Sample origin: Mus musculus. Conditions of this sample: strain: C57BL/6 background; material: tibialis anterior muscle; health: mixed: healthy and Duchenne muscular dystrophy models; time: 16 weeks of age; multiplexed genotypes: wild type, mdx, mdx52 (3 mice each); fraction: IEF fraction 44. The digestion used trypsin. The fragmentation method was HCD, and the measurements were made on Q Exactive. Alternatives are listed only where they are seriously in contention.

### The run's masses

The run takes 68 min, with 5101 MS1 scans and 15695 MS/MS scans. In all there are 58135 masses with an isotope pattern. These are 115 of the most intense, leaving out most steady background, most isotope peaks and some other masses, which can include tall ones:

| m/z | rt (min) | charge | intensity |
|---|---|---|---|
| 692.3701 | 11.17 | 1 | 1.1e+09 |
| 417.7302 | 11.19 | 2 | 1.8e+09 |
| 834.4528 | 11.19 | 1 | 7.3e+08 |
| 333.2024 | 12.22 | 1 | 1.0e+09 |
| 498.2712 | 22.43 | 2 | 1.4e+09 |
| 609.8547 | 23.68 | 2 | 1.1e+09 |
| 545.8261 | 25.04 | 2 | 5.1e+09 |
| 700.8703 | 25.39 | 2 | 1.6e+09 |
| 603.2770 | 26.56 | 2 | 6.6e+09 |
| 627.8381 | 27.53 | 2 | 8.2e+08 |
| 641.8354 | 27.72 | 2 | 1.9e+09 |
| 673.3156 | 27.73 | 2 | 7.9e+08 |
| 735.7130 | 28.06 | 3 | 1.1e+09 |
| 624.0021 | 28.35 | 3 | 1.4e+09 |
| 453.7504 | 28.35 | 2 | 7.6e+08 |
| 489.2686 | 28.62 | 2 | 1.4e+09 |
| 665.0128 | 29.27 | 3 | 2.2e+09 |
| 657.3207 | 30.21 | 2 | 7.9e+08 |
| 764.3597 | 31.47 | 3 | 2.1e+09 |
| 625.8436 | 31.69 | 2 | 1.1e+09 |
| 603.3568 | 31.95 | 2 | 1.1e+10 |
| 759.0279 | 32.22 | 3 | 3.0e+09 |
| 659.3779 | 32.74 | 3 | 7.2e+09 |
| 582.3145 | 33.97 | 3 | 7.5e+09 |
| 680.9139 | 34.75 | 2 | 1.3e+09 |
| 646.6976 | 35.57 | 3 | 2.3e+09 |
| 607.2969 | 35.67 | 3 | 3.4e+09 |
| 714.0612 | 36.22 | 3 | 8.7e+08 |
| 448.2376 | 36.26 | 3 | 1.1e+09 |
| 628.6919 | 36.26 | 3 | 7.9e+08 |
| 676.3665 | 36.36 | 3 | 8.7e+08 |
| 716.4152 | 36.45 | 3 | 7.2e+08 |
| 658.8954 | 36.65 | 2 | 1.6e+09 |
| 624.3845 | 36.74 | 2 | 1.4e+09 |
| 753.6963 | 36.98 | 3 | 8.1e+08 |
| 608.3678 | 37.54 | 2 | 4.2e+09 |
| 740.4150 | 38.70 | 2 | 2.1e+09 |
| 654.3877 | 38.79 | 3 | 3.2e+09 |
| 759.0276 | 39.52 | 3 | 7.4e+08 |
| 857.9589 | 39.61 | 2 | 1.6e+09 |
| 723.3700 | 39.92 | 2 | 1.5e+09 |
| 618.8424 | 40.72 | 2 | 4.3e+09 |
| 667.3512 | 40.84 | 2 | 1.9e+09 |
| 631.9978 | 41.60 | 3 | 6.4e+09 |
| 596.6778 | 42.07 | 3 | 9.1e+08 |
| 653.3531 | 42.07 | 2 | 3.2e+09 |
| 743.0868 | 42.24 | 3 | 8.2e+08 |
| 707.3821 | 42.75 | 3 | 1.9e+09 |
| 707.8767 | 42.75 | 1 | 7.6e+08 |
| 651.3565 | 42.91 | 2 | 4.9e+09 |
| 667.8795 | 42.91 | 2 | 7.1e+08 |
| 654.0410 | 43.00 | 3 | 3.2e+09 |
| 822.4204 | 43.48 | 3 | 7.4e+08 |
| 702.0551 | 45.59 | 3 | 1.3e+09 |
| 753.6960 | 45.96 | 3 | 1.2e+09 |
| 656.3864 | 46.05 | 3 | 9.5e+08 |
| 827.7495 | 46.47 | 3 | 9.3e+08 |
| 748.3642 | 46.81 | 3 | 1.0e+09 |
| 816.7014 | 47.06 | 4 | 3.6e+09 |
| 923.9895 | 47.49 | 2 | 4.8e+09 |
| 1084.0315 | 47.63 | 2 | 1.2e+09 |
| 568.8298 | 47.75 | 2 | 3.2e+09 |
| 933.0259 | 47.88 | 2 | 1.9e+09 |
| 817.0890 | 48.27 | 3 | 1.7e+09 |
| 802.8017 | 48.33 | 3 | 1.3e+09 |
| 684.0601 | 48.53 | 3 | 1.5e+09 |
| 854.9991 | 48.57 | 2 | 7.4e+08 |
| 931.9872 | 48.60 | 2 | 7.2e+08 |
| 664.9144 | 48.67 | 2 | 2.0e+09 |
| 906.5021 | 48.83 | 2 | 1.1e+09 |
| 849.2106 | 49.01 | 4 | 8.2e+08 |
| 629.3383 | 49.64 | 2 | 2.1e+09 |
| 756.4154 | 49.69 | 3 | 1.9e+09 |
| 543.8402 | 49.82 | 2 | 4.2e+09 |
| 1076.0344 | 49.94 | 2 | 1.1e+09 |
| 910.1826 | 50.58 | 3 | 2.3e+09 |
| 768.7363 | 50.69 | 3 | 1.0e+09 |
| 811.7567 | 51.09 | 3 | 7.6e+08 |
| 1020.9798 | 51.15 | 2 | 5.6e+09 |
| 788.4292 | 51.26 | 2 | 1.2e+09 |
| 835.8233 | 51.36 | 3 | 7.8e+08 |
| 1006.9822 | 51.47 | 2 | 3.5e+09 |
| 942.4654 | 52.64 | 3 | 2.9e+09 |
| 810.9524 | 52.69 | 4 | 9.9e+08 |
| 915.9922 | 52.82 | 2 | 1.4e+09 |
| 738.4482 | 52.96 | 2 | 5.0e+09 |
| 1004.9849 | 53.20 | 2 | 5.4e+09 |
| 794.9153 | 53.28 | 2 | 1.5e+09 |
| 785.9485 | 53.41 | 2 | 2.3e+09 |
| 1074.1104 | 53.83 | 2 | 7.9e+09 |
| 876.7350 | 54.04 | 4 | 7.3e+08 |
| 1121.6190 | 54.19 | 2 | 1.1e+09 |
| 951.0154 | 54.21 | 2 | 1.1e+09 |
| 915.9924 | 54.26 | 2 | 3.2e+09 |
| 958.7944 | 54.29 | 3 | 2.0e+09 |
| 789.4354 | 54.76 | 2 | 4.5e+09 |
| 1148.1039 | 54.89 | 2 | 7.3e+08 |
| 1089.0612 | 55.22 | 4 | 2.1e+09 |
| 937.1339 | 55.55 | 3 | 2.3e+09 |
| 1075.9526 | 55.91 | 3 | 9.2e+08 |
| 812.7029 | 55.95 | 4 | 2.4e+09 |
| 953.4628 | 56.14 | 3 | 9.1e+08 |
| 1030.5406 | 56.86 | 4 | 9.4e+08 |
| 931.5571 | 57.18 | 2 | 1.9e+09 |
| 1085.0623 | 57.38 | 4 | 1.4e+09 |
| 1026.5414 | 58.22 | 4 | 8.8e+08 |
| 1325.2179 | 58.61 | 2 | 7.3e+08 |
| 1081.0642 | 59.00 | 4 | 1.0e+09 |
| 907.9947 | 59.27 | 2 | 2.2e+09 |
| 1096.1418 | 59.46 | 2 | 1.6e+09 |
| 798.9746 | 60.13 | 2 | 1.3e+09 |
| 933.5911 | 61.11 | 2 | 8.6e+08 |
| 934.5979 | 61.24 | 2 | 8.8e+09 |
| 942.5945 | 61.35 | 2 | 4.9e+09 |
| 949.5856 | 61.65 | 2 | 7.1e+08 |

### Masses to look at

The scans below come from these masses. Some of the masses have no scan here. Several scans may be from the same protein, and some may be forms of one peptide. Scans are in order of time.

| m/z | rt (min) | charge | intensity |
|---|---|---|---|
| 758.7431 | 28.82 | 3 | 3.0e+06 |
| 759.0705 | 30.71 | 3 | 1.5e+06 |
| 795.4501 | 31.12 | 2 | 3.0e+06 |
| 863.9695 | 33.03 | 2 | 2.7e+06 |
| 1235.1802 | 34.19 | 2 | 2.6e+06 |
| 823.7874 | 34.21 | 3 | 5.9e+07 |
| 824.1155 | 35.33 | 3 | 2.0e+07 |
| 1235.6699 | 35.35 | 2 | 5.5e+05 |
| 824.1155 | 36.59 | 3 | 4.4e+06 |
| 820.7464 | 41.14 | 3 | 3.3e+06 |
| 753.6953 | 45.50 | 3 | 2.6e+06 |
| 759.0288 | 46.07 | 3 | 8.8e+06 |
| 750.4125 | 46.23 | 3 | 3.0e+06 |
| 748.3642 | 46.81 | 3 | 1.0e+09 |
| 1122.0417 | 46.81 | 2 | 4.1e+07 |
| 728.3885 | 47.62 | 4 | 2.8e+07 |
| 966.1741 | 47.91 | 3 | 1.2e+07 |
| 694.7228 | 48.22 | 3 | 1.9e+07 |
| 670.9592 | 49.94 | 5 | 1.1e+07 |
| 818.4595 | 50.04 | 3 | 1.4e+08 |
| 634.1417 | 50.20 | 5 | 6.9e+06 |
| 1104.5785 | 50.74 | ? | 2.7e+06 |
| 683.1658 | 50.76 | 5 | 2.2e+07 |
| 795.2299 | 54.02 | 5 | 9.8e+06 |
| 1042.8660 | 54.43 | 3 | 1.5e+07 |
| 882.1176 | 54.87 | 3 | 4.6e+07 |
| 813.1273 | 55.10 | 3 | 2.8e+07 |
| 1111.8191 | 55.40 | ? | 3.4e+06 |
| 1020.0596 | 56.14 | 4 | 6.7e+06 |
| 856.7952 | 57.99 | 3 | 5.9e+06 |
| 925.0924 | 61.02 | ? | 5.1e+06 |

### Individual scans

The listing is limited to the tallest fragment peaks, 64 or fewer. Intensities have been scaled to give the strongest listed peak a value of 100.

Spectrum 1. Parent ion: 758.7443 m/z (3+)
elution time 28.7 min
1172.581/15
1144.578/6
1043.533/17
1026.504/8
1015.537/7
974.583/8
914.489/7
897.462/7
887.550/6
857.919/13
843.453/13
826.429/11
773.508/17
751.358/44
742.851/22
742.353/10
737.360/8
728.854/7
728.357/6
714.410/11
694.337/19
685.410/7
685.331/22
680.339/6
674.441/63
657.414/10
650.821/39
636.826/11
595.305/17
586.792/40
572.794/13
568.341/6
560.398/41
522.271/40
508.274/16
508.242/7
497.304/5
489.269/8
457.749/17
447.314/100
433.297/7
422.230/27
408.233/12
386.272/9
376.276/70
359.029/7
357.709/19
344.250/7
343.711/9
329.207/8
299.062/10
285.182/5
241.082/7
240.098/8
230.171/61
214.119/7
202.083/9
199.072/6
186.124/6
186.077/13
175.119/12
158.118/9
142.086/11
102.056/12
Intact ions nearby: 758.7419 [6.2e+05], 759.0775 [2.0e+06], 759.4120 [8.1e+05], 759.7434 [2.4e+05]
Fragment matches:
  376.276 y1
  447.314 y2
  560.398 y3
  674.441 y4
  773.508 y5
  887.550 y6
  974.583 y7
  386.272 b1
  714.410 b4
  357.709 b4++
  843.453 b5
  422.230 b5++
  914.489 b6
  457.749 b6++
  1043.533 b7
  522.271 b7++
  1172.581 b8
  586.792 b8++
  650.821 b9++
  694.337 b10++
  751.358 b11++
  857.919 b13++
  657.414 y4-NH3
  329.207 y4-NH3++
  497.304 b2-NH3
  568.341 b3-NH3
  826.429 b5-NH3
  897.462 b6-NH3
  1026.504 b7-NH3
  685.331 b10-H2O++
  742.353 b11-H2O++
  742.851 b11-NH3++
  1015.537 a7
  1144.578 a8
  186.124 int. NV-CO
  202.083 int. SN
  214.119 int. NV
  102.056 imm. E
  230.171 intact tag
Suggested sequence: (+229.16)-RQAEEAEEQSNVNLAK(+229.16) (0.99)

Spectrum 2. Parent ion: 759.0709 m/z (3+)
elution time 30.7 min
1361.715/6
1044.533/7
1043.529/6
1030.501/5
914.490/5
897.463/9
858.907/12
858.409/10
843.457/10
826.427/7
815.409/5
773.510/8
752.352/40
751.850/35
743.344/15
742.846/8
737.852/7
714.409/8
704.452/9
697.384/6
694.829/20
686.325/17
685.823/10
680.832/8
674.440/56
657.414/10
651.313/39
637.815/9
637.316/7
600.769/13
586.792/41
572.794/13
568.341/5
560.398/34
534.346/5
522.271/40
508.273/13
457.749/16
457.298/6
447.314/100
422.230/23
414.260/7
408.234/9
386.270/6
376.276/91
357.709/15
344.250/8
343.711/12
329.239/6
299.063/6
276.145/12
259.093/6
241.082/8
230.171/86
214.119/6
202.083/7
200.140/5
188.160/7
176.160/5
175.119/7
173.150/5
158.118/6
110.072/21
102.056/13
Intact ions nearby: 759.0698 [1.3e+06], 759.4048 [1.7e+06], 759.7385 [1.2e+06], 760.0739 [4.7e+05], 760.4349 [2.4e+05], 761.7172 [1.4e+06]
Against scan 1, the neutral mass is about 0.98 Da heavier. Recurring here: that scan's b7, b7++, b8++, y1, y2, y3, y4 and y5. Moved by the same mass, divided by the ion's charge: that scan's b9++ to 651.313, b10++ to 694.829, b11++ to 751.850, b13++ to 858.409.
Fragment matches:
  376.276 y1
  447.314 y2
  560.398 y3
  674.440 y4
  773.510 y5
  1361.715 y10
  386.270 b1
  714.409 b4
  357.709 b4++
  843.457 b5
  422.230 b5++
  914.490 b6
  457.749 b6++
  1043.529 b7
  522.271 b7++
  586.792 b8++
  651.313 b9++
  694.829 b10++
  751.850 b11++
  858.409 b13++
  657.414 y4-NH3
  568.341 b3-NH3
  697.384 b4-NH3
  826.427 b5-NH3
  897.463 b6-NH3
  685.823 b10-H2O++
  742.846 b11-H2O++
  743.344 b11-NH3++
  202.083 int. SN
  214.119 int. NV
  241.082 int. EE-H2O
  259.093 int. EE
  102.056 imm. E
  230.171 intact tag
  686.325 b10-H2O++ isotope
  752.352 b11++ isotope
  858.907 b13++ isotope
  1044.533 b7 isotope
Suggested sequence: (+229.16)-RQAEEAEEQ(+0.98)SNVNLAK(+229.16) (0.98)

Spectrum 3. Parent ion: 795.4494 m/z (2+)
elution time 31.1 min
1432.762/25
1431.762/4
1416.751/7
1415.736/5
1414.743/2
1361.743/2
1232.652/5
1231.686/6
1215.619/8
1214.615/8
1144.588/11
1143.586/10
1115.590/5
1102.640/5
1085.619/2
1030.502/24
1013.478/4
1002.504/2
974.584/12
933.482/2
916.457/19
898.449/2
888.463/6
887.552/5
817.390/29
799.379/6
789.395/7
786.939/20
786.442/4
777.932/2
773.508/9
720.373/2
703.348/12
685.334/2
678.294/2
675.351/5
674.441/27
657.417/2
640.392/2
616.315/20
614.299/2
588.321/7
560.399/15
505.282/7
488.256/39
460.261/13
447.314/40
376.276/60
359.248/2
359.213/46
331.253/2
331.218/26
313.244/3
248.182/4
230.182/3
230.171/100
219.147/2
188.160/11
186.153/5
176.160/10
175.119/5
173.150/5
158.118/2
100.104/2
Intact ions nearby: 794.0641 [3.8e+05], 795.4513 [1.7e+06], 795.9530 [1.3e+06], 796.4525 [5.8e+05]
Against scan 1, this peptide measures about 684.33 Da lighter. The peaks in common include that scan's y1, y2, y3, y4, y5, y6 and y7. Shifted by that mass: scan 1's b7 to 359.213 (b1 here), b8 to 488.256 (b2 here).
Fragment matches:
  376.276 y1
  447.314 y2
  560.399 y3
  674.441 y4
  773.508 y5
  887.552 y6
  974.584 y7
  1102.640 y8
  1231.686 y9
  359.213 b1
  488.256 b2
  616.315 b3
  703.348 b4
  817.390 b5
  916.457 b6
  1030.502 b7
  1143.586 b8
  1214.615 b9
  359.248 y1-NH3
  657.417 y4-NH3
  1085.619 y8-NH3
  685.334 b4-H2O
  799.379 b5-H2O
  898.449 b6-H2O
  1013.478 b7-NH3
  331.218 a1
  460.261 a2
  588.321 a3
  675.351 a4
  789.395 a5
  888.463 a6
  1002.504 a7
  1115.590 a8
  786.442 precursor-H2O++
  786.939 precursor-NH3++
  230.171 intact tag
  1144.588 b8 isotope
  1215.619 b9 isotope
Suggested sequence: (+229.16)-EEQSNVNLAK(+229.16) (0.99)

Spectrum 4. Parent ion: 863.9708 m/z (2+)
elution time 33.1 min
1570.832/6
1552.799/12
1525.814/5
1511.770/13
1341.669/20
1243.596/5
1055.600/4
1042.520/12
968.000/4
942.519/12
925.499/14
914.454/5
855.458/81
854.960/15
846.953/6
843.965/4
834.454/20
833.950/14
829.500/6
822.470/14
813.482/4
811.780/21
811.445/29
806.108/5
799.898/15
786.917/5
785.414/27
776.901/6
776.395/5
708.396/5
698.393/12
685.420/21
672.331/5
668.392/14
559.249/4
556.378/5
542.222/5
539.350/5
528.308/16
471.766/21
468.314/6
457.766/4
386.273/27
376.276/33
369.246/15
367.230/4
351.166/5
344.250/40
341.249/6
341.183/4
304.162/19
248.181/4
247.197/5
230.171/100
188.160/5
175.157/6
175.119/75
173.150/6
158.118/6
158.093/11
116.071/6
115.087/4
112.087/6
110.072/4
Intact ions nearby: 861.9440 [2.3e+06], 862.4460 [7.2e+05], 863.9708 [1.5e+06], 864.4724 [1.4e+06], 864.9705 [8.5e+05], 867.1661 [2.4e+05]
Fragment matches:
  175.119 y1
  304.162 y2
  559.249 y5
  672.331 y6
  785.414 y7
  914.454 y8
  1042.520 y9
  1341.669 y12
  386.273 b1
  556.378 b3
  685.420 b4
  813.482 b5
  942.519 b6
  471.766 b6++
  1055.600 b7
  528.308 b7++
  1552.799 b12
  158.093 y1-NH3
  542.222 y5-NH3
  468.314 b2-NH3
  539.350 b3-NH3
  668.392 b4-NH3
  925.499 b6-NH3
  854.960 precursor-H2O++
  855.458 precursor-NH3++
  112.087 imm. R-NH3
  230.171 intact tag
Suggested sequence: (+229.16)-RVAEQELLD(-18.01)ASER (0.65); or (+229.16)-RVAEQELLDAS(-18.01)ER (0.20)

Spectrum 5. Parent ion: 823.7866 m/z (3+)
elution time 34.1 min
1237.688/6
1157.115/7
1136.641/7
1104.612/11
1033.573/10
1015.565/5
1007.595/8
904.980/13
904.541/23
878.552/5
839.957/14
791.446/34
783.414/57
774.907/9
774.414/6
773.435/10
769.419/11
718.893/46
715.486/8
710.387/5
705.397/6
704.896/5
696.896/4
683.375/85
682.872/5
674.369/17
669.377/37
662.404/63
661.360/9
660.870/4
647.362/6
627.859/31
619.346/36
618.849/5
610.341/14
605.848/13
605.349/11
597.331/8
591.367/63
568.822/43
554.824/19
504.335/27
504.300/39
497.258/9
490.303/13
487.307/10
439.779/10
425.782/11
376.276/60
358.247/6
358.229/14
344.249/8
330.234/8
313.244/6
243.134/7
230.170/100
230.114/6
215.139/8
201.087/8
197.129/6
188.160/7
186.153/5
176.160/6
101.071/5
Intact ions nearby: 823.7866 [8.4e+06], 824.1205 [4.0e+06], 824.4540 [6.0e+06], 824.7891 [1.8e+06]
Fragment matches:
  376.276 y1
  504.335 y2
  591.367 y3
  662.404 y4
  791.446 y5
  1033.573 y7
  1104.612 y8
  358.229 b1
  715.486 b2
  358.247 b2++
  878.552 b3
  439.779 b3++
  1007.595 b4
  504.300 b4++
  1136.641 b5
  568.822 b5++
  1237.688 b6
  619.346 b6++
  683.375 b7++
  718.893 b8++
  783.414 b9++
  839.957 b10++
  487.307 y2-NH3
  773.435 y5-H2O
  774.414 y5-NH3
  1015.565 y7-H2O
  610.341 b6-H2O++
  674.369 b7-H2O++
  710.387 b8-NH3++
  774.907 b9-NH3++
  330.234 a1
  201.087 int. AE
  215.139 int. EL-CO
  230.114 int. TQ
  243.134 int. EL
  101.071 imm. Q
  230.170 intact tag
Suggested sequence: (+229.16)-QK(+229.16)YEETQAELEASQK(+229.16) (0.99)

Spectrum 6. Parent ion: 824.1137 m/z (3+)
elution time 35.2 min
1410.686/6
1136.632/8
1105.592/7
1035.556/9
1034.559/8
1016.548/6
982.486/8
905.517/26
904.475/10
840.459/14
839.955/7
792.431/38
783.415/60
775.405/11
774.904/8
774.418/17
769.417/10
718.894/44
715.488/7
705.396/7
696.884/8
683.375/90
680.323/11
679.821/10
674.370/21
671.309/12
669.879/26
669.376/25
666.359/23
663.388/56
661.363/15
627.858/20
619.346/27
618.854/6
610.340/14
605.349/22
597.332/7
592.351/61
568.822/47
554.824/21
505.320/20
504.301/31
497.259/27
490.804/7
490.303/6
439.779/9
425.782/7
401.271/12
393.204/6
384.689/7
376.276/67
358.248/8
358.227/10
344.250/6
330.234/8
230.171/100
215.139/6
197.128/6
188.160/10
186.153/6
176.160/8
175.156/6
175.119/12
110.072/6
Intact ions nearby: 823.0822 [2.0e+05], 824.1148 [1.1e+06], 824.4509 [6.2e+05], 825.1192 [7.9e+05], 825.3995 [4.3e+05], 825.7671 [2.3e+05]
Relative to scan 5, this peptide measures about 0.98 Da heavier. The peaks in common include that scan's b5, b5++, b6++, b7++, b8++, b9++, b10++ and y1. Shifted by that mass: scan 5's y2 to 505.320, y3 to 592.351, y4 to 663.388, y5 to 792.431, y7 to 1034.559.
Fragment matches:
  376.276 y1
  505.320 y2
  592.351 y3
  663.388 y4
  792.431 y5
  905.517 y6
  1034.559 y7
  1105.592 y8
  358.227 b1
  715.488 b2
  358.248 b2++
  439.779 b3++
  504.301 b4++
  1136.632 b5
  568.822 b5++
  619.346 b6++
  683.375 b7++
  718.894 b8++
  783.415 b9++
  839.955 b10++
  904.475 b11++
  774.418 y5-H2O
  775.405 y5-NH3
  1016.548 y7-H2O
  610.340 b6-H2O++
  674.370 b7-H2O++
  774.904 b9-NH3++
  330.234 a1
  230.171 intact tag
  840.459 b10++ isotope
  1035.556 y7 isotope
Suggested sequence: (+229.16)-QK(+229.16)YEETQAELEASQ(+0.98)K(+229.16) (0.99)

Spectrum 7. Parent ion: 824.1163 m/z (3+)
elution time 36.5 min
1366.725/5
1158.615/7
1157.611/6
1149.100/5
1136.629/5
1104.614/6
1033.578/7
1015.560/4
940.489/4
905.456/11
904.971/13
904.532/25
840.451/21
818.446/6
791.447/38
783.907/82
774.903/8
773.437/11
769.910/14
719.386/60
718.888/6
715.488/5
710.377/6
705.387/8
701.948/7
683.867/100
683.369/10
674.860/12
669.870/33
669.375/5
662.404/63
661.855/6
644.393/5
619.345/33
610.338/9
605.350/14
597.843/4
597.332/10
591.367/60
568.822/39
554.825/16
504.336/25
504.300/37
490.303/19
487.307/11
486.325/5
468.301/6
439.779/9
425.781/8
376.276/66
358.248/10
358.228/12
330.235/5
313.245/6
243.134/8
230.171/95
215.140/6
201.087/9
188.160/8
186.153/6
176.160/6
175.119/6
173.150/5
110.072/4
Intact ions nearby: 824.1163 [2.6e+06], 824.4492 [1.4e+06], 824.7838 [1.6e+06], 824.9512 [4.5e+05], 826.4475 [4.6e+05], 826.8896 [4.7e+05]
Same precursor as scan 6. A modification may sit on another residue here, which would move the fragments between the two sites. Shared peaks include that scan's b2, b2++, b3++, b4++, b5, b5++, b6++ and y1.
Fragment matches:
  376.276 y1
  504.336 y2
  591.367 y3
  662.404 y4
  791.447 y5
  904.532 y6
  1033.578 y7
  1104.614 y8
  358.228 b1
  715.488 b2
  358.248 b2++
  439.779 b3++
  504.300 b4++
  1136.629 b5
  568.822 b5++
  619.345 b6++
  1366.725 b7
  683.867 b7++
  719.386 b8++
  783.907 b9++
  840.451 b10++
  904.971 b11++
  940.489 b12++
  486.325 y2-H2O
  487.307 y2-NH3
  644.393 y4-H2O
  773.437 y5-H2O
  1015.560 y7-H2O
  610.338 b6-H2O++
  674.860 b7-H2O++
  710.377 b8-H2O++
  774.903 b9-H2O++
  330.235 a1
  818.446 precursor-NH3+++
  201.087 int. Q(+0.98)A
  215.140 int. EL-CO
  243.134 int. EL
  230.171 intact tag
Suggested sequence: (+229.16)-QK(+229.16)YEETQ(+0.98)AELEASQK(+229.16) (0.99)

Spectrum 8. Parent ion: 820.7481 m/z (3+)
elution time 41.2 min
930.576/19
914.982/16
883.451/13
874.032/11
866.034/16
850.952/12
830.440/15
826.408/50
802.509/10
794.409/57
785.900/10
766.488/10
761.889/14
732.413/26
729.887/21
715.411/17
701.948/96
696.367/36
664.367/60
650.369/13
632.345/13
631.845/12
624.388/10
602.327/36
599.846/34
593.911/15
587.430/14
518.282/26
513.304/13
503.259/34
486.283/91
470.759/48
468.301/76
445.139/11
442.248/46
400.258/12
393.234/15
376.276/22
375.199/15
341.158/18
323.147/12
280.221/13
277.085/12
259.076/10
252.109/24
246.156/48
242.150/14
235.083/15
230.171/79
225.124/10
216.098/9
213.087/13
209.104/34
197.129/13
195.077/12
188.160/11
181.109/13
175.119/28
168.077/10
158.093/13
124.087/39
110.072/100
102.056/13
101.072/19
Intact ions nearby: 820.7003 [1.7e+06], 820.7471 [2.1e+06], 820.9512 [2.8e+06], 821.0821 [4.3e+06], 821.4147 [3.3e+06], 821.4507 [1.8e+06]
Fragment matches:
  341.158 y3
  587.430 b1
  518.282 b5++
  631.845 b7++
  696.367 b8++
  761.889 b9++
  826.408 b10++
  323.147 y3-H2O
  101.072 imm. Q
  102.056 imm. E
  110.072 imm. H
  230.171 intact tag
  632.345 b7++ isotope
Suggested sequence: (+229.16)-K(+229.16)M(+15.99)EGDLNEMEIQLNHAN (0.70)

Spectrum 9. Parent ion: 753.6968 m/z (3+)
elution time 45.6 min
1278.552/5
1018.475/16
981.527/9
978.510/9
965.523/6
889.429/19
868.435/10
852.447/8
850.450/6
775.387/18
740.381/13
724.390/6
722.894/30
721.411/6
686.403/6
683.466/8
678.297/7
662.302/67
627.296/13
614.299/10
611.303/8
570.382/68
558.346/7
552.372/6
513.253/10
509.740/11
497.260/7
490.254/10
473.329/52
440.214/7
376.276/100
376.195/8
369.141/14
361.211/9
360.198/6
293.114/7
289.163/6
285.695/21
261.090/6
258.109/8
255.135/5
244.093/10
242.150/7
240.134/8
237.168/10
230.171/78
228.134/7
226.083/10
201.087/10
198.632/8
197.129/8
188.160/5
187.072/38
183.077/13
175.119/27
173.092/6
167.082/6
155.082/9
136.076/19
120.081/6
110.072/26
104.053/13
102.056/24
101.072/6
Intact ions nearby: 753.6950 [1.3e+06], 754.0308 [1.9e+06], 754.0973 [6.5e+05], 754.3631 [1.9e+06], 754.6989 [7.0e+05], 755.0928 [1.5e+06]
Fragment matches:
  175.119 y1
  289.163 y2
  376.195 y3
  513.253 y4
  627.296 y5
  740.381 y6
  868.435 y7
  981.527 y8
  361.211 b1
  490.254 b2
  662.302 b4
  775.387 b5
  889.429 b6
  1018.475 b7
  1278.552 b9
  101.072 imm. Q
  102.056 imm. E
  104.053 imm. M
  110.072 imm. H
  230.171 intact tag
Suggested sequence: (+229.16)-MEGDLNEMEIQLNHSNR (0.85)

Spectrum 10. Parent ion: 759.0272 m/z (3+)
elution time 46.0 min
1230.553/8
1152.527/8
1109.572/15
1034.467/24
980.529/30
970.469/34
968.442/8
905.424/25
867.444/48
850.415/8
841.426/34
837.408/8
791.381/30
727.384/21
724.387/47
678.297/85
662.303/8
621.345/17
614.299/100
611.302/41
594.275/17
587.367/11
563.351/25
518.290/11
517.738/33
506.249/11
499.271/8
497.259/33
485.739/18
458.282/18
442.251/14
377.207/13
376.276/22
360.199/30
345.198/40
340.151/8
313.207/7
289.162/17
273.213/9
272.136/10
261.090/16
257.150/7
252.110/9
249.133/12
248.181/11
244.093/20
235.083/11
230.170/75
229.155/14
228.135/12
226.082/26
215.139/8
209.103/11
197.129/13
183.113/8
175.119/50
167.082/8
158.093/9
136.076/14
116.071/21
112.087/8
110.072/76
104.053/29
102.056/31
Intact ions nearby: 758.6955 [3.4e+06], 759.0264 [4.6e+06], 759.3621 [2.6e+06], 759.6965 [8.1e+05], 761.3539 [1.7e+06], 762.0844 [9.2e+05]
Fragment matches:
  175.119 y1
  289.162 y2
  360.199 y3
  497.259 y4
  249.133 y4++
  611.302 y5
  724.387 y6
  377.207 b1
  506.249 b2
  678.297 b4
  791.381 b5
  905.424 b6
  1034.467 b7
  158.093 y1-NH3
  272.136 y2-NH3
  594.275 y5-NH3
  442.251 b2-CH4SO
  499.271 b3-CH4SO
  614.299 b4-CH4SO
  727.384 b5-CH4SO
  841.426 b6-CH4SO
  970.469 b7-CH4SO
  102.056 imm. E
  104.053 imm. M
  110.072 imm. H
  112.087 imm. R-NH3
  230.170 intact tag
Suggested sequence: (+229.16)-M(+15.99)EGDLNEM(+15.99)EIQLNHANR (0.99)

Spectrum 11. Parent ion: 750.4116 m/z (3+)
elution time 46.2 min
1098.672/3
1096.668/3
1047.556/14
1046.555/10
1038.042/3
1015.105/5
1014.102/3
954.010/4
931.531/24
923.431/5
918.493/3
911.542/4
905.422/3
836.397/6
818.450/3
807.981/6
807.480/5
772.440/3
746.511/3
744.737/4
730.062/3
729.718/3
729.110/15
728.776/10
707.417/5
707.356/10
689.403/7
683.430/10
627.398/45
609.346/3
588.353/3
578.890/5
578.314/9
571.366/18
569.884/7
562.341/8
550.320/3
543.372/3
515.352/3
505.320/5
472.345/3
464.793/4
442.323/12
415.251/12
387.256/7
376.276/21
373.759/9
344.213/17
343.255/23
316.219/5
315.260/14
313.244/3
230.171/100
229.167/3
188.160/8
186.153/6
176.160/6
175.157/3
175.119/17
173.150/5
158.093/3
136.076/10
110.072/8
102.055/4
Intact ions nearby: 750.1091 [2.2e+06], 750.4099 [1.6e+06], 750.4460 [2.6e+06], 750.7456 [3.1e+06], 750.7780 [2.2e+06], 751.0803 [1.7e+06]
Fragment matches:
  175.119 y1
  746.511 y4
  373.759 y4++
  707.417 y10++
  344.213 b1
  415.251 b2
  578.314 b3
  707.356 b4
  836.397 b5
  923.431 b6
  158.093 y1-NH3
  515.352 y2-NH3
  905.422 b6-H2O
  316.219 a1
  387.256 a2
  550.320 a3
  744.737 precursor-NH3+++
  102.055 imm. E
  136.076 imm. Y
  230.171 intact tag
Suggested sequence: (+229.16)-NAYEESLD(-18.01)QLETLK(+229.16)R (0.70); or (+229.16)-NAYEESLDQLE(-18.01)TLK(+229.16)R (0.20)

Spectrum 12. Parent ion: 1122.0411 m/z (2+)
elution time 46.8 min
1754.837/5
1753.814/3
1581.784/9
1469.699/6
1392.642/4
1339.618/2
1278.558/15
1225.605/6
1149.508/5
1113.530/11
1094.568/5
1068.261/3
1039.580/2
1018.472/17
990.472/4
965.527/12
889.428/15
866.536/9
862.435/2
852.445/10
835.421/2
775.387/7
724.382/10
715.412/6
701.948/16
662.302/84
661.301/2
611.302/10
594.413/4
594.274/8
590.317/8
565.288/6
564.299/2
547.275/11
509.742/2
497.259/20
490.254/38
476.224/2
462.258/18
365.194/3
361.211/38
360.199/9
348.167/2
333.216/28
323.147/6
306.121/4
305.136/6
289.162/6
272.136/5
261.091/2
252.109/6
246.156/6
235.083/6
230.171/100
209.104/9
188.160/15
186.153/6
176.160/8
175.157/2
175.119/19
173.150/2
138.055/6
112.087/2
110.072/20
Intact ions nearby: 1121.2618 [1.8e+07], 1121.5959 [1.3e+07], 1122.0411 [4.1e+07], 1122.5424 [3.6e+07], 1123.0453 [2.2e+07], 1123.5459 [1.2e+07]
Against scan 10, the neutral mass is about 31.99 Da lighter. The peaks in common include scan 10's y1, y2, y3, y4, y5 and y6.
Fragment matches:
  175.119 y1
  289.162 y2
  360.199 y3
  497.259 y4
  611.302 y5
  724.382 y6
  852.445 y7
  965.527 y8
  1094.568 y9
  1225.605 y10
  1581.784 y13
  1753.814 y15
  361.211 b1
  490.254 b2
  547.275 b3
  662.302 b4
  775.387 b5
  889.428 b6
  1018.472 b7
  1149.508 b8
  1278.558 b9
  272.136 y2-NH3
  594.274 y5-NH3
  835.421 y7-NH3
  333.216 a1
  462.258 a2
  990.472 a7
  1113.530 precursor-NH3++
  209.104 int. HA
  252.109 int. NH
  261.091 int. EM
  323.147 int. NHA
  365.194 int. LNH
  110.072 imm. H
  112.087 imm. R-NH3
  230.171 intact tag
Suggested sequence: (+229.16)-MEGDLNEMEIQLNHANR (0.99)

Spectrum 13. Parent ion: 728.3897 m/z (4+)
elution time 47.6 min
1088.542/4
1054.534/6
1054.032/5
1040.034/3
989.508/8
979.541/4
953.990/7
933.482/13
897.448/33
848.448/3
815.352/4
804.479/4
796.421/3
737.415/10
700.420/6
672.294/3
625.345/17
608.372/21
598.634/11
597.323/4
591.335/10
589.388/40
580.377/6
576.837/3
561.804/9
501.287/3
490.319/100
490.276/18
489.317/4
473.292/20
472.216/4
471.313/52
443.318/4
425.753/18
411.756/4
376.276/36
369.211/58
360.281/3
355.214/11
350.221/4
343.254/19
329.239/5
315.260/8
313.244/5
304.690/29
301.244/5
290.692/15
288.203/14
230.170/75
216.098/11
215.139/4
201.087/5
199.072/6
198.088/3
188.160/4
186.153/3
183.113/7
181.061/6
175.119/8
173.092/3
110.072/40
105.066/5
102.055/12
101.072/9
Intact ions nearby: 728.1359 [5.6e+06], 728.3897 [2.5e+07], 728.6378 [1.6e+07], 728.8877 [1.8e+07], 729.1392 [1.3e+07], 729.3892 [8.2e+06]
Fragment matches:
  376.276 y1
  490.319 y2
  589.388 y3
  804.479 y5
  343.254 b1
  471.313 b2
  608.372 b3
  304.690 b3++
  737.415 b4
  369.211 b4++
  425.753 b5++
  979.541 b6
  490.276 b6++
  561.804 b7++
  597.323 b8++
  897.448 b13++
  598.634 b13+++
  953.990 b14++
  989.508 b15++
  1054.032 b16++
  473.292 y2-NH3
  700.420 y4-NH3
  1088.542 b17-H2O++
  315.260 a1
  443.318 a2
  580.377 a3
  173.092 int. AE-CO
  198.088 int. SQ-H2O
  201.087 int. AE
  216.098 int. SQ
  472.216 int. ERAD
  101.072 imm. Q
  102.055 imm. E
  110.072 imm. H
  230.170 intact tag
  1054.534 b16++ isotope
Suggested sequence: (+229.16)-IQHELEE(+14.02)AEERADIAESQVNK(+229.16) (0.45); or (+229.16)-LQHELEE(+14.02)AEERADIAESQVNK(+229.16) (0.45)

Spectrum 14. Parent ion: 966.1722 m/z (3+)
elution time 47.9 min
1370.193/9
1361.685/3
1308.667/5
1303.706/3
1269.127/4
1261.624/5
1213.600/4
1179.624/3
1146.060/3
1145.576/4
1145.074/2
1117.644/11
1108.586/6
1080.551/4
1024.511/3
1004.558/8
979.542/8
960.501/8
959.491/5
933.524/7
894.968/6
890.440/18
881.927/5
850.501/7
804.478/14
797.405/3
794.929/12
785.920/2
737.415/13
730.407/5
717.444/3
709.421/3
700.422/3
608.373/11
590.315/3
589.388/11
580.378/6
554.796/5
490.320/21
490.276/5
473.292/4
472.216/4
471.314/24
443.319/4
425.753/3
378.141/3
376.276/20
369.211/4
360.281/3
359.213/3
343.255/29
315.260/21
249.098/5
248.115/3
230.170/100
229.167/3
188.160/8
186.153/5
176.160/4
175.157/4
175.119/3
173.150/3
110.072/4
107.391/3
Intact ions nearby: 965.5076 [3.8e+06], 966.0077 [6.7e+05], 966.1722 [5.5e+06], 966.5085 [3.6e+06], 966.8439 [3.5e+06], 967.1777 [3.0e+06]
Fragment matches:
  376.276 y1
  490.320 y2
  589.388 y3
  717.444 y4
  804.478 y5
  933.524 y6
  1004.558 y7
  1117.644 y8
  1303.706 y10
  730.407 y11++
  794.929 y12++
  894.968 y14++
  959.491 y15++
  1080.551 y17++
  1145.074 y18++
  1213.600 y19++
  343.255 b1
  471.314 b2
  608.373 b3
  737.415 b4
  369.211 b4++
  850.501 b5
  425.753 b5++
  979.542 b6
  490.276 b6++
  1108.586 b7
  554.796 b7++
  1179.624 b8
  590.315 b8++
  1308.667 b9
  797.405 b11++
  890.440 b13++
  473.292 y2-NH3
  700.422 y4-NH3
  785.920 y12-H2O++
  1269.127 y20-NH3++
  881.927 b13-NH3++
  1146.060 b18-NH3++
  315.260 a1
  443.319 a2
  580.378 a3
  709.421 a4
  960.501 precursor-NH3+++
  472.216 int. ERAD
  110.072 imm. H
  230.170 intact tag
  1145.576 y18++ isotope
Suggested sequence: (+229.16)-IQHELEEAEERADIAESQVNK(+229.16) (0.50); or (+229.16)-LQHELEEAEERADIAESQVNK(+229.16) (0.50)

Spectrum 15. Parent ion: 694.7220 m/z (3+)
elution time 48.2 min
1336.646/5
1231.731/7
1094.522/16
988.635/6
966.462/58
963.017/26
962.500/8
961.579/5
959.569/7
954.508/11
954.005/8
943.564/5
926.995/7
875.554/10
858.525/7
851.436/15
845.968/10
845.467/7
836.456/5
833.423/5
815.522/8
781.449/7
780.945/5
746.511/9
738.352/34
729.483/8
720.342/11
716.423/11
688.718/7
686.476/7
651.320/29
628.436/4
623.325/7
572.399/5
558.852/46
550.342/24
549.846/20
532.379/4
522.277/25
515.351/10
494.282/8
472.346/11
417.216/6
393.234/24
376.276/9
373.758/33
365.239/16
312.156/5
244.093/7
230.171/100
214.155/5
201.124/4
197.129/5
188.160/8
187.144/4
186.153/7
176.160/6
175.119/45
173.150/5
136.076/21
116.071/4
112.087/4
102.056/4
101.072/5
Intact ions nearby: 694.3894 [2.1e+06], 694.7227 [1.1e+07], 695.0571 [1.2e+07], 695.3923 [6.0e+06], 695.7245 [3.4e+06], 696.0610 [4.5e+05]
Fragment matches:
  175.119 y1
  532.379 y2
  746.511 y4
  373.758 y4++
  875.554 y5
  988.635 y6
  558.852 y7++
  1231.731 y8
  716.423 y10++
  780.945 y11++
  845.467 y12++
  393.234 b1
  522.277 b2
  651.320 b3
  738.352 b4
  851.436 b5
  966.462 b6
  1094.522 b7
  1336.646 b9
  515.351 y2-NH3
  628.436 y3-NH3
  729.483 y4-NH3
  858.525 y5-NH3
  549.846 y7-H2O++
  550.342 y7-NH3++
  836.456 y12-H2O++
  720.342 b4-H2O
  833.423 b5-H2O
  365.239 a1
  494.282 a2
  623.325 a3
  688.718 precursor-H2O+++
  201.124 int. SL
  244.093 int. DQ
  572.399 int. TLK(+229.16)
  101.072 imm. Q
  102.056 imm. E
  112.087 imm. R-NH3
  136.076 imm. Y
  230.171 intact tag
  781.449 y11++ isotope
  845.968 y12++ isotope
Suggested sequence: (+229.16)-YEESLDQLETLK(+229.16)R (0.99)

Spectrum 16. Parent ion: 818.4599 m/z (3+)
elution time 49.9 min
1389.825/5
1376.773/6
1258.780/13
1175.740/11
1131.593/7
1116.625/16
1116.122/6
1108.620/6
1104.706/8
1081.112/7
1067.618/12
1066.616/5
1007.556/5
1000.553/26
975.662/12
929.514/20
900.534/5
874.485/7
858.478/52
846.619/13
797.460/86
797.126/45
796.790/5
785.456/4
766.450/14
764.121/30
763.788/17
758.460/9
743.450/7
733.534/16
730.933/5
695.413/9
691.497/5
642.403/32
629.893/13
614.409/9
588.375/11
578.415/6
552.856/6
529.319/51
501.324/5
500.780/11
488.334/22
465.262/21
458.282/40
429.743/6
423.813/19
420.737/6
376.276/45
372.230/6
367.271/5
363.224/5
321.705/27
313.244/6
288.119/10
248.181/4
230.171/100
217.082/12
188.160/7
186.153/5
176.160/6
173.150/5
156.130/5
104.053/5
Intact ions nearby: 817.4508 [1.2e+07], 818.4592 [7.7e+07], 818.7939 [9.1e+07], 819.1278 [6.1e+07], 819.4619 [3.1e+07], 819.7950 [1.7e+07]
Fragment matches:
  376.276 y1
  733.534 y2
  367.271 y2++
  846.619 y3
  423.813 y3++
  975.662 y4
  488.334 y4++
  1104.706 y5
  552.856 y5++
  1175.740 y6
  588.375 y6++
  458.282 b1
  529.319 b2
  642.403 b3
  321.705 b3++
  743.450 b4
  372.230 b4++
  858.478 b5
  429.743 b5++
  929.514 b6
  465.262 b6++
  1000.553 b7
  500.780 b7++
  1131.593 b8
  1258.780 y7-CH4SO
  1389.825 y8-CH4SO
  363.224 b4-H2O++
  420.737 b5-H2O++
  501.324 a2
  614.409 a3
  797.126 precursor-CH4SO+++
  217.082 int. TD
  288.119 int. TDA
  104.053 imm. M
  230.171 intact tag
  797.460 precursor-CH4SO+++ isotope
Suggested sequence: (+229.16)-K(+100.02)AITDAAMM(+15.99)AEELK(+229.16)K(+229.16) (0.85); or (+229.16)-K(+100.02)AITDAAM(+15.99)MAEELK(+229.16)K(+229.16) (0.05)

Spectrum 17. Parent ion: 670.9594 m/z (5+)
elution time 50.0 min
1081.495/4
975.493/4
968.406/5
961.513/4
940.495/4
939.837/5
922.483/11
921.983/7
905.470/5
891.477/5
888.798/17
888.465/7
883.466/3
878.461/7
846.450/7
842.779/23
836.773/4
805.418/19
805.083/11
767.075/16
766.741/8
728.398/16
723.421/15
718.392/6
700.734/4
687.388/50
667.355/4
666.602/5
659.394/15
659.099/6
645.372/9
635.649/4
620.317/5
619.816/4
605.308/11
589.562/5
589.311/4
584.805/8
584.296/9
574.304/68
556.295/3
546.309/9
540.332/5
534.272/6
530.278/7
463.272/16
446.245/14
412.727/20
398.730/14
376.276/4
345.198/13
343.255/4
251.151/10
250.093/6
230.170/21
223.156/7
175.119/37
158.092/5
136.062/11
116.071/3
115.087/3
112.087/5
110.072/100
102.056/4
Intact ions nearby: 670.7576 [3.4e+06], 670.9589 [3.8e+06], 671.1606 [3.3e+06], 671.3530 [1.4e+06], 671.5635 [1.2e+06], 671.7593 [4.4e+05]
Fragment matches:
  175.119 y1
  534.272 y4
  605.308 y5
  718.392 y6
  846.450 y7
  975.493 y8
  723.421 y10++
  922.483 y14++
  667.355 y15+++
  767.075 y18+++
  805.418 y19+++
  888.798 y21+++
  345.198 b1
  446.245 b2
  574.304 b3
  687.388 b4
  412.727 b5++
  584.296 b8++
  619.816 b9++
  878.461 b19+++
  939.837 b21+++
  158.092 y1-NH3
  556.295 b3-H2O
  546.309 a3
  659.394 a4
  223.156 int. LH-CO
  251.151 int. LH
  102.056 imm. E
  110.072 imm. H
  112.087 imm. R-NH3
  230.170 intact tag
  620.317 b9++ isotope
Suggested sequence: (+229.16)-DTQLHLDDALRGQ(-17.03)DDLK(+229.16)EQLAMVER (0.35)

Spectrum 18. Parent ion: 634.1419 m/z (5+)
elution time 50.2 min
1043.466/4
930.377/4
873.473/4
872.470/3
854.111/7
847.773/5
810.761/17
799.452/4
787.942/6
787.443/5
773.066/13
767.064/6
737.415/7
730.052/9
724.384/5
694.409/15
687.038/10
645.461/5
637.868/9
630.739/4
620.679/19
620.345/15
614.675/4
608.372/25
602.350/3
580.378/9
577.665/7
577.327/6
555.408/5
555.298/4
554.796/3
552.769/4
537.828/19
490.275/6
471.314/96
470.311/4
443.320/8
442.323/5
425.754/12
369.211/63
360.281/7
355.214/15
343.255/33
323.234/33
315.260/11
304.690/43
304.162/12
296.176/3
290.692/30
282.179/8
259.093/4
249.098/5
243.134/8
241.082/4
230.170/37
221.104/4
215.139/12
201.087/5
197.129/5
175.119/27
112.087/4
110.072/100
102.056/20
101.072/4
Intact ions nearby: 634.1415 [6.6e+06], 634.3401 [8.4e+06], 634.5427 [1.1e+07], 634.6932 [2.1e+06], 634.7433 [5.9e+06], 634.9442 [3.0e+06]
Fragment matches:
  175.119 y1
  645.461 y3
  323.234 y3++
  537.828 y7++
  602.350 y8++
  637.868 y9++
  694.409 y10++
  787.443 y12++
  577.327 y13+++
  620.345 y14+++
  687.038 y16+++
  730.052 y17+++
  773.066 y18+++
  810.761 y19+++
  343.255 b1
  471.314 b2
  608.372 b3
  304.690 b3++
  737.415 b4
  369.211 b4++
  425.754 b5++
  490.275 b6++
  554.796 b7++
  296.176 b3-NH3++
  315.260 a1
  443.320 a2
  580.378 a3
  630.739 precursor-NH3^5
  201.087 int. EA
  215.139 int. EL-CO
  241.082 int. EE-H2O
  243.134 int. EL
  259.093 int. EE
  101.072 imm. Q
  102.056 imm. E
  110.072 imm. H
  112.087 imm. R-NH3
  230.170 intact tag
  555.298 b7++ isotope
  577.665 y13+++ isotope
  620.679 y14+++ isotope
  787.942 y12++ isotope
Suggested sequence: (+229.16)-IQHELEEAEERADIAESQVN(+0.98)K(+229.16)LR (0.50); or (+229.16)-LQHELEEAEERADIAESQVN(+0.98)K(+229.16)LR (0.50)

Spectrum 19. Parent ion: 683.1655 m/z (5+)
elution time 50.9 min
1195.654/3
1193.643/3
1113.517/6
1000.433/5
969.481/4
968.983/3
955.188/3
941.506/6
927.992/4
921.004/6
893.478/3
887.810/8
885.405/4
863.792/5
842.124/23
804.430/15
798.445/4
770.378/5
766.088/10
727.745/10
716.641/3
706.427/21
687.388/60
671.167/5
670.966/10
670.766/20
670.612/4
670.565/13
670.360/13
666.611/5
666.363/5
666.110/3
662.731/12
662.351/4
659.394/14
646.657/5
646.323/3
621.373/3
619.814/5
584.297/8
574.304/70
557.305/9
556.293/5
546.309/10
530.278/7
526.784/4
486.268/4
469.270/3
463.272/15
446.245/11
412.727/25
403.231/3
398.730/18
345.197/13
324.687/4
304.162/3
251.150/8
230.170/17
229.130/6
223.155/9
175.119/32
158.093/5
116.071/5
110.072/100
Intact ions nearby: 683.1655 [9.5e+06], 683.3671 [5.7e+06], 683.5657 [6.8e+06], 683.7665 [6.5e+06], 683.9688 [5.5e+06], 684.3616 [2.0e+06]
Fragment matches:
  175.119 y1
  304.162 y2
  403.231 y3
  345.197 b1
  446.245 b2
  574.304 b3
  687.388 b4
  412.727 b5++
  469.270 b6++
  526.784 b7++
  584.297 b8++
  619.814 b9++
  968.983 b15++
  646.323 b15+++
  893.478 b19+++
  158.093 y1-NH3
  486.268 y4-CH4SO
  557.305 y5-CH4SO
  798.445 y7-CH4SO
  941.506 y8-CH4SO
  556.293 b3-H2O
  670.360 b4-NH3
  546.309 a3
  659.394 a4
  223.155 int. LH-CO
  251.150 int. LH
  110.072 imm. H
  230.170 intact tag
  646.657 b15+++ isotope
  969.481 b15++ isotope
Suggested sequence: (+229.16)-DTQLHLDDALR(+14.02)GQDDLK(+229.16)E(+14.02)QLAM(+15.99)VER (0.30); or (+229.16)-DTQLHLDDALRGQD(+14.02)DLK(+229.16)E(+14.02)QLAM(+15.99)VER (0.25); or (+229.16)-DTQLHLDDALRGQDD(+14.02)LK(+229.16)E(+14.02)QLAM(+15.99)VER (0.25)

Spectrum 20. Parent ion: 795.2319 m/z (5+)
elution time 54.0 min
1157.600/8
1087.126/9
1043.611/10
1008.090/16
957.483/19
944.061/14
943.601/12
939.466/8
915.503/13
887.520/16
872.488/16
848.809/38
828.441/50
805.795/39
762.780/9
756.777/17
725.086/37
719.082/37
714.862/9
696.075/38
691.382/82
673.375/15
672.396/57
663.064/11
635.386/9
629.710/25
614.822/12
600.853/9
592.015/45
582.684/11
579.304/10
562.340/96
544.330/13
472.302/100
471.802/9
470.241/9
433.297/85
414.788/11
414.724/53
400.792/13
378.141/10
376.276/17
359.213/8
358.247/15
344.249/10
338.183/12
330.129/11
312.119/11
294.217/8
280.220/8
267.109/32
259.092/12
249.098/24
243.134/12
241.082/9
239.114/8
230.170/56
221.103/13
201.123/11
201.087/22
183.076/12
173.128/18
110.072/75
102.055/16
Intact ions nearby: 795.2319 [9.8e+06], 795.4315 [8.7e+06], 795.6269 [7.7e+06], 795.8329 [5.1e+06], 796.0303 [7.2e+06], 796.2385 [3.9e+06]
Fragment matches:
  376.276 y1
  433.297 y2
  562.340 y3
  691.382 y4
  828.441 y5
  414.724 y5++
  957.483 y6
  1157.600 y8
  579.304 y8++
  614.822 y9++
  714.862 y11++
  294.217 b1++
  358.247 b2++
  414.788 b3++
  943.601 b4
  472.302 b4++
  600.853 b6++
  887.520 b9++
  592.015 b9+++
  944.061 b10++
  629.710 b10+++
  1008.090 b11++
  672.396 b11+++
  1043.611 b12++
  696.075 b12+++
  1087.126 b13++
  725.086 b13+++
  762.780 b14+++
  805.795 b15+++
  848.809 b16+++
  872.488 b17+++
  915.503 b18+++
  544.330 y3-H2O
  673.375 y4-H2O
  939.466 y6-H2O
  470.241 y6-H2O++
  173.128 int. SL-CO
  183.076 int. EA-H2O
  201.087 int. EA
  201.123 int. SL
  239.114 int. EH-CO
  241.082 int. EE-H2O
  243.134 int. EL
  249.098 int. EH-H2O
  259.092 int. EE
  267.109 int. EH
  312.119 int. EEA-H2O
  330.129 int. EEA
  102.055 imm. E
  110.072 imm. H
  230.170 intact tag
Suggested sequence: (+229.16)-K(+229.16)QIDQEK(+229.16)SELQASLEEAEASLEHEEGK(+229.16) (0.99)

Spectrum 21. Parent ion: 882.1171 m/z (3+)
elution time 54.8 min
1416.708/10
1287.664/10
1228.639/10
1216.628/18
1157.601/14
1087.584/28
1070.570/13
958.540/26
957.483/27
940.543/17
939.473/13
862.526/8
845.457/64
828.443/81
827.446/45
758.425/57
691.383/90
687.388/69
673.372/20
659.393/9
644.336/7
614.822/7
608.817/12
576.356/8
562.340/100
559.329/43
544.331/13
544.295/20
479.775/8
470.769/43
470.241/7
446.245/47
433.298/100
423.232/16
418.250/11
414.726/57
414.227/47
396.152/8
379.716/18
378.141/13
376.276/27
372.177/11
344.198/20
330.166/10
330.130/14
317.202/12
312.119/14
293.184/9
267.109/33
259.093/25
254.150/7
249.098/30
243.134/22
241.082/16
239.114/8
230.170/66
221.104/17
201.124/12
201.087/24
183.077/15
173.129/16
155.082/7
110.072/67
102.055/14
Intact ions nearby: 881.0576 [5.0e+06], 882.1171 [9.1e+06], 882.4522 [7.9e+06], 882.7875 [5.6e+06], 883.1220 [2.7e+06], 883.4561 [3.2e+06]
Relative to scan 20, the neutral mass is about 1327.79 Da lighter. Shared peaks include scan 20's y2, y3, y4, y5, y5++, y6, y8 and y9++.
Fragment matches:
  376.276 y1
  433.298 y2
  562.340 y3
  691.383 y4
  828.443 y5
  414.726 y5++
  957.483 y6
  1070.570 y7
  1157.601 y8
  1228.639 y9
  614.822 y9++
  317.202 b1
  446.245 b2
  559.329 b3
  687.388 b4
  758.425 b5
  845.457 b6
  958.540 b7
  1087.584 b8
  1216.628 b9
  1287.664 b10
  1416.708 b11
  544.331 y3-H2O
  673.372 y4-H2O
  939.473 y6-H2O
  470.241 y6-H2O++
  827.446 b6-H2O
  418.250 a2
  659.393 a4
  173.129 int. SL-CO
  183.077 int. EA-H2O
  201.087 int. EA
  201.124 int. SL
  239.114 int. EH-CO
  241.082 int. EE-H2O
  243.134 int. EL
  249.098 int. EH-H2O
  259.093 int. EE
  267.109 int. EH
  312.119 int. EEA-H2O
  330.130 int. EEA
  330.166 int. SLE
  372.177 int. LEE
  378.141 int. EHE-H2O
  396.152 int. EHE
  102.055 imm. E
  110.072 imm. H
  230.170 intact tag
Suggested sequence: (+229.16)-SELQASLEEAEASLEHEEGK(+229.16) (0.99)

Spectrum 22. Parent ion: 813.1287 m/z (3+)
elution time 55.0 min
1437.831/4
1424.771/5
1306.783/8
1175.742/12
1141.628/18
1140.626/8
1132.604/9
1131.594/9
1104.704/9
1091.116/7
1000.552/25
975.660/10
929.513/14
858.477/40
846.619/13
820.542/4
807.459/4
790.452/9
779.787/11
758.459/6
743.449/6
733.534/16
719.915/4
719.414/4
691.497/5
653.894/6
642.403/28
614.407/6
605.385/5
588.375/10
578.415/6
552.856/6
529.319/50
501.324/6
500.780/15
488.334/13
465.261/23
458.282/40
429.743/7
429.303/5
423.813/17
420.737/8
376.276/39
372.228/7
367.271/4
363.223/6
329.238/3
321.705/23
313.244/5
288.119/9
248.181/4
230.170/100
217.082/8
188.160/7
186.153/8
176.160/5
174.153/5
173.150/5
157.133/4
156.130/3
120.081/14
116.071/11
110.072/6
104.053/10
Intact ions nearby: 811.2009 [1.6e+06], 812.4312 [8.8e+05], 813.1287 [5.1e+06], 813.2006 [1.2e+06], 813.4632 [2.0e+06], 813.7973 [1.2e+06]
Compared with scan 16, the neutral mass is about 15.99 Da lighter. Recurring here: scan 16's y3, y3++, y4, y4++, y5, y5++, y6 and y6++.
Fragment matches:
  376.276 y1
  733.534 y2
  367.271 y2++
  846.619 y3
  423.813 y3++
  975.660 y4
  488.334 y4++
  1104.704 y5
  552.856 y5++
  1175.742 y6
  588.375 y6++
  1306.783 y7
  653.894 y7++
  1437.831 y8
  719.414 y8++
  790.452 y10++
  458.282 b1
  529.319 b2
  642.403 b3
  321.705 b3++
  743.449 b4
  372.228 b4++
  858.477 b5
  429.743 b5++
  929.513 b6
  465.261 b6++
  1000.552 b7
  500.780 b7++
  1131.594 b8
  363.223 b4-H2O++
  420.737 b5-H2O++
  501.324 a2
  614.407 a3
  807.459 precursor-NH3+++
  217.082 int. TD
  288.119 int. TDA
  104.053 imm. M
  230.170 intact tag
  719.915 y8++ isotope
  1132.604 b8 isotope
Suggested sequence: (+229.16)-K(+100.02)AITDAAMMAEELK(+229.16)K(+229.16) (0.90)

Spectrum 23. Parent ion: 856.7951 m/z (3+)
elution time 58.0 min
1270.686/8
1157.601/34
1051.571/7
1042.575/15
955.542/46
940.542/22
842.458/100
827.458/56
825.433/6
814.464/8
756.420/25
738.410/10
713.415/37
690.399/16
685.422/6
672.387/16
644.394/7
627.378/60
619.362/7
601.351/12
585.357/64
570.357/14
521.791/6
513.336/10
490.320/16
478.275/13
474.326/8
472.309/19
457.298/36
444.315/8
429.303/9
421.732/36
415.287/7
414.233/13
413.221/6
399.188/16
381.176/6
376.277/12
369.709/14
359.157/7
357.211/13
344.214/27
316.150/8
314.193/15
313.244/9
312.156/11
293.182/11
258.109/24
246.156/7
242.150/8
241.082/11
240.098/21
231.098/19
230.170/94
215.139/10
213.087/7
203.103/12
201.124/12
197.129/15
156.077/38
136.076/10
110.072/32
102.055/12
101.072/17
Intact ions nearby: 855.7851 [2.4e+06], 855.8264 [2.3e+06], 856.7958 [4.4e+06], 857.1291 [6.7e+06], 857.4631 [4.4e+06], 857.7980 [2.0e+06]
Fragment matches:
  156.077 y1
  513.336 y2
  570.357 y3
  627.378 y4
  314.193 y4++
  756.420 y5
  827.458 y6
  414.233 y6++
  940.542 y7
  344.214 b1
  457.298 b2
  585.357 b3
  713.415 b4
  842.458 b5
  955.542 b6
  1042.575 b7
  1157.601 b8
  1270.686 b9
  738.410 y5-H2O
  369.709 y5-H2O++
  1051.571 y8-NH3
  825.433 b5-NH3
  429.303 a2
  685.422 a4
  814.464 a5
  197.129 int. LT-H2O
  201.124 int. IS
  203.103 int. TE-CO
  213.087 int. TE-H2O
  215.139 int. LT
  231.098 int. TE
  240.098 int. QE-H2O
  242.150 int. LQ
  258.109 int. QE
  316.150 int. ISD
  359.157 int. TEQ
  415.287 int. GK(+229.16)
  472.309 int. GGK(+229.16)
  601.351 int. EGGK(+229.16)
  101.072 imm. Q
  102.055 imm. E
  110.072 imm. H
  230.170 intact tag
Suggested sequence: (+229.16)-NLQQEISDLTEQIAEGGK(+229.16)H (0.99)

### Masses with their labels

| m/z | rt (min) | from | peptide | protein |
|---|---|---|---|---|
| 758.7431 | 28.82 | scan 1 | (+229.16)-RQAEEAEEQSNVNLAK(+229.16) | Myh4 (or a close relative) |
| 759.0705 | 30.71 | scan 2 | (+229.16)-RQAEEAEEQ(+0.98)SNVNLAK(+229.16) | Myh4 (or a close relative) |
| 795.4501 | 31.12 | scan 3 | (+229.16)-EEQSNVNLAK(+229.16) | Myh4 (or a close relative) |
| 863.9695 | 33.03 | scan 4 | (+229.16)-RVAEQELLD(-18.01)ASER (site uncertain) | Myh4 |
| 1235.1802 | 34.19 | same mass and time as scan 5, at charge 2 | (+229.16)-QK(+229.16)YEETQAELEASQK(+229.16) | Myh4 |
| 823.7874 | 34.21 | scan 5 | (+229.16)-QK(+229.16)YEETQAELEASQK(+229.16) | Myh4 |
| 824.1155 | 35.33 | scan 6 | (+229.16)-QK(+229.16)YEETQAELEASQ(+0.98)K(+229.16) | Myh4 |
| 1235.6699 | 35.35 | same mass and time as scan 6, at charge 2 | (+229.16)-QK(+229.16)YEETQAELEASQ(+0.98)K(+229.16) | Myh4 |
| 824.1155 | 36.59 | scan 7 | (+229.16)-QK(+229.16)YEETQ(+0.98)AELEASQK(+229.16) | Myh4 |
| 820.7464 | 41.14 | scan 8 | (+229.16)-K(+229.16)M(+15.99)EGDLNEMEIQLNHAN (uncertain) | Myh4 (or a close relative), if the peptide is right |
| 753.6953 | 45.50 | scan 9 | (+229.16)-MEGDLNEMEIQLNHSNR | Myh1 (or a close relative) |
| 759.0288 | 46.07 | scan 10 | (+229.16)-M(+15.99)EGDLNEM(+15.99)EIQLNHANR | Myh4 (or a close relative) |
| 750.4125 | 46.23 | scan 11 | (+229.16)-NAYEESLD(-18.01)QLETLK(+229.16)R (site uncertain) | Myh4 (or a close relative) |
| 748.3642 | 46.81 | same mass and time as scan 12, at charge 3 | (+229.16)-MEGDLNEMEIQLNHANR | Myh4 (or a close relative) |
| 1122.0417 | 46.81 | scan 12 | (+229.16)-MEGDLNEMEIQLNHANR | Myh4 (or a close relative) |
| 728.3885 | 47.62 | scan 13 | (+229.16)-IQHELEE(+14.02)AEERADIAESQVNK(+229.16) (I or L uncertain) | Myh4 (or a close relative) |
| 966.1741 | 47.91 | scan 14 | (+229.16)-IQHELEEAEERADIAESQVNK(+229.16) (I or L uncertain) | Myh4 (or a close relative) |
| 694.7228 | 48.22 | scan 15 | (+229.16)-YEESLDQLETLK(+229.16)R | Myh4 (or a close relative) |
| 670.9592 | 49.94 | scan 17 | (+229.16)-DTQLHLDDALRGQ(-17.03)DDLK(+229.16)EQLAMVER (only a guess) | Myh4, if the peptide is right |
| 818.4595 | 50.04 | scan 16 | (+229.16)-K(+100.02)AITDAAMM(+15.99)AEELK(+229.16)K(+229.16) (site uncertain) | Myh4 (or a close relative) |
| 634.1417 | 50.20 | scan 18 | (+229.16)-IQHELEEAEERADIAESQVN(+0.98)K(+229.16)LR (I or L uncertain) | Myh4 (or a close relative) |
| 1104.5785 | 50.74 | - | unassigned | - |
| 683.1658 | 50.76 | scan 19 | (+229.16)-DTQLHLDDALR(+14.02)GQDDLK(+229.16)E(+14.02)QLAM(+15.99)VER (only a guess) | Myh4, if the peptide is right |
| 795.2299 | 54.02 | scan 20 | (+229.16)-K(+229.16)QIDQEK(+229.16)SELQASLEEAEASLEHEEGK(+229.16) | Myh4 |
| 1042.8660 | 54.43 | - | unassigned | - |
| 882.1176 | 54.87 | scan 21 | (+229.16)-SELQASLEEAEASLEHEEGK(+229.16) | Myh4 |
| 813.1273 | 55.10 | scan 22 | (+229.16)-K(+100.02)AITDAAMMAEELK(+229.16)K(+229.16) | Myh4 (or a close relative) |
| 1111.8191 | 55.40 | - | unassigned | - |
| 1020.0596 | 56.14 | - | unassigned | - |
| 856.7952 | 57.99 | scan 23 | (+229.16)-NLQQEISDLTEQIAEGGK(+229.16)H | Myh4 (or a close relative) |
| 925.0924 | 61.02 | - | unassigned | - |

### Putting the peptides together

- Scans 1, 2, 3, 4, 5, 6, 7, 10, 11, 12, 13, 14, 15, 16, 18, 20, 21, 22 and 23: 13 peptides of Myosin-4 (Myh4, Q5SX39). These scans cover residues 1462-1476, 1490-1504, 1508-1526, 1535-1561, 1622-1638, 1704-1716, 1761-1775, 1884-1899 and 1903-1925 of its 1939 residues. 9 of the peptides could also come from a close relative. Scans 8, 17 and 19 may belong here too.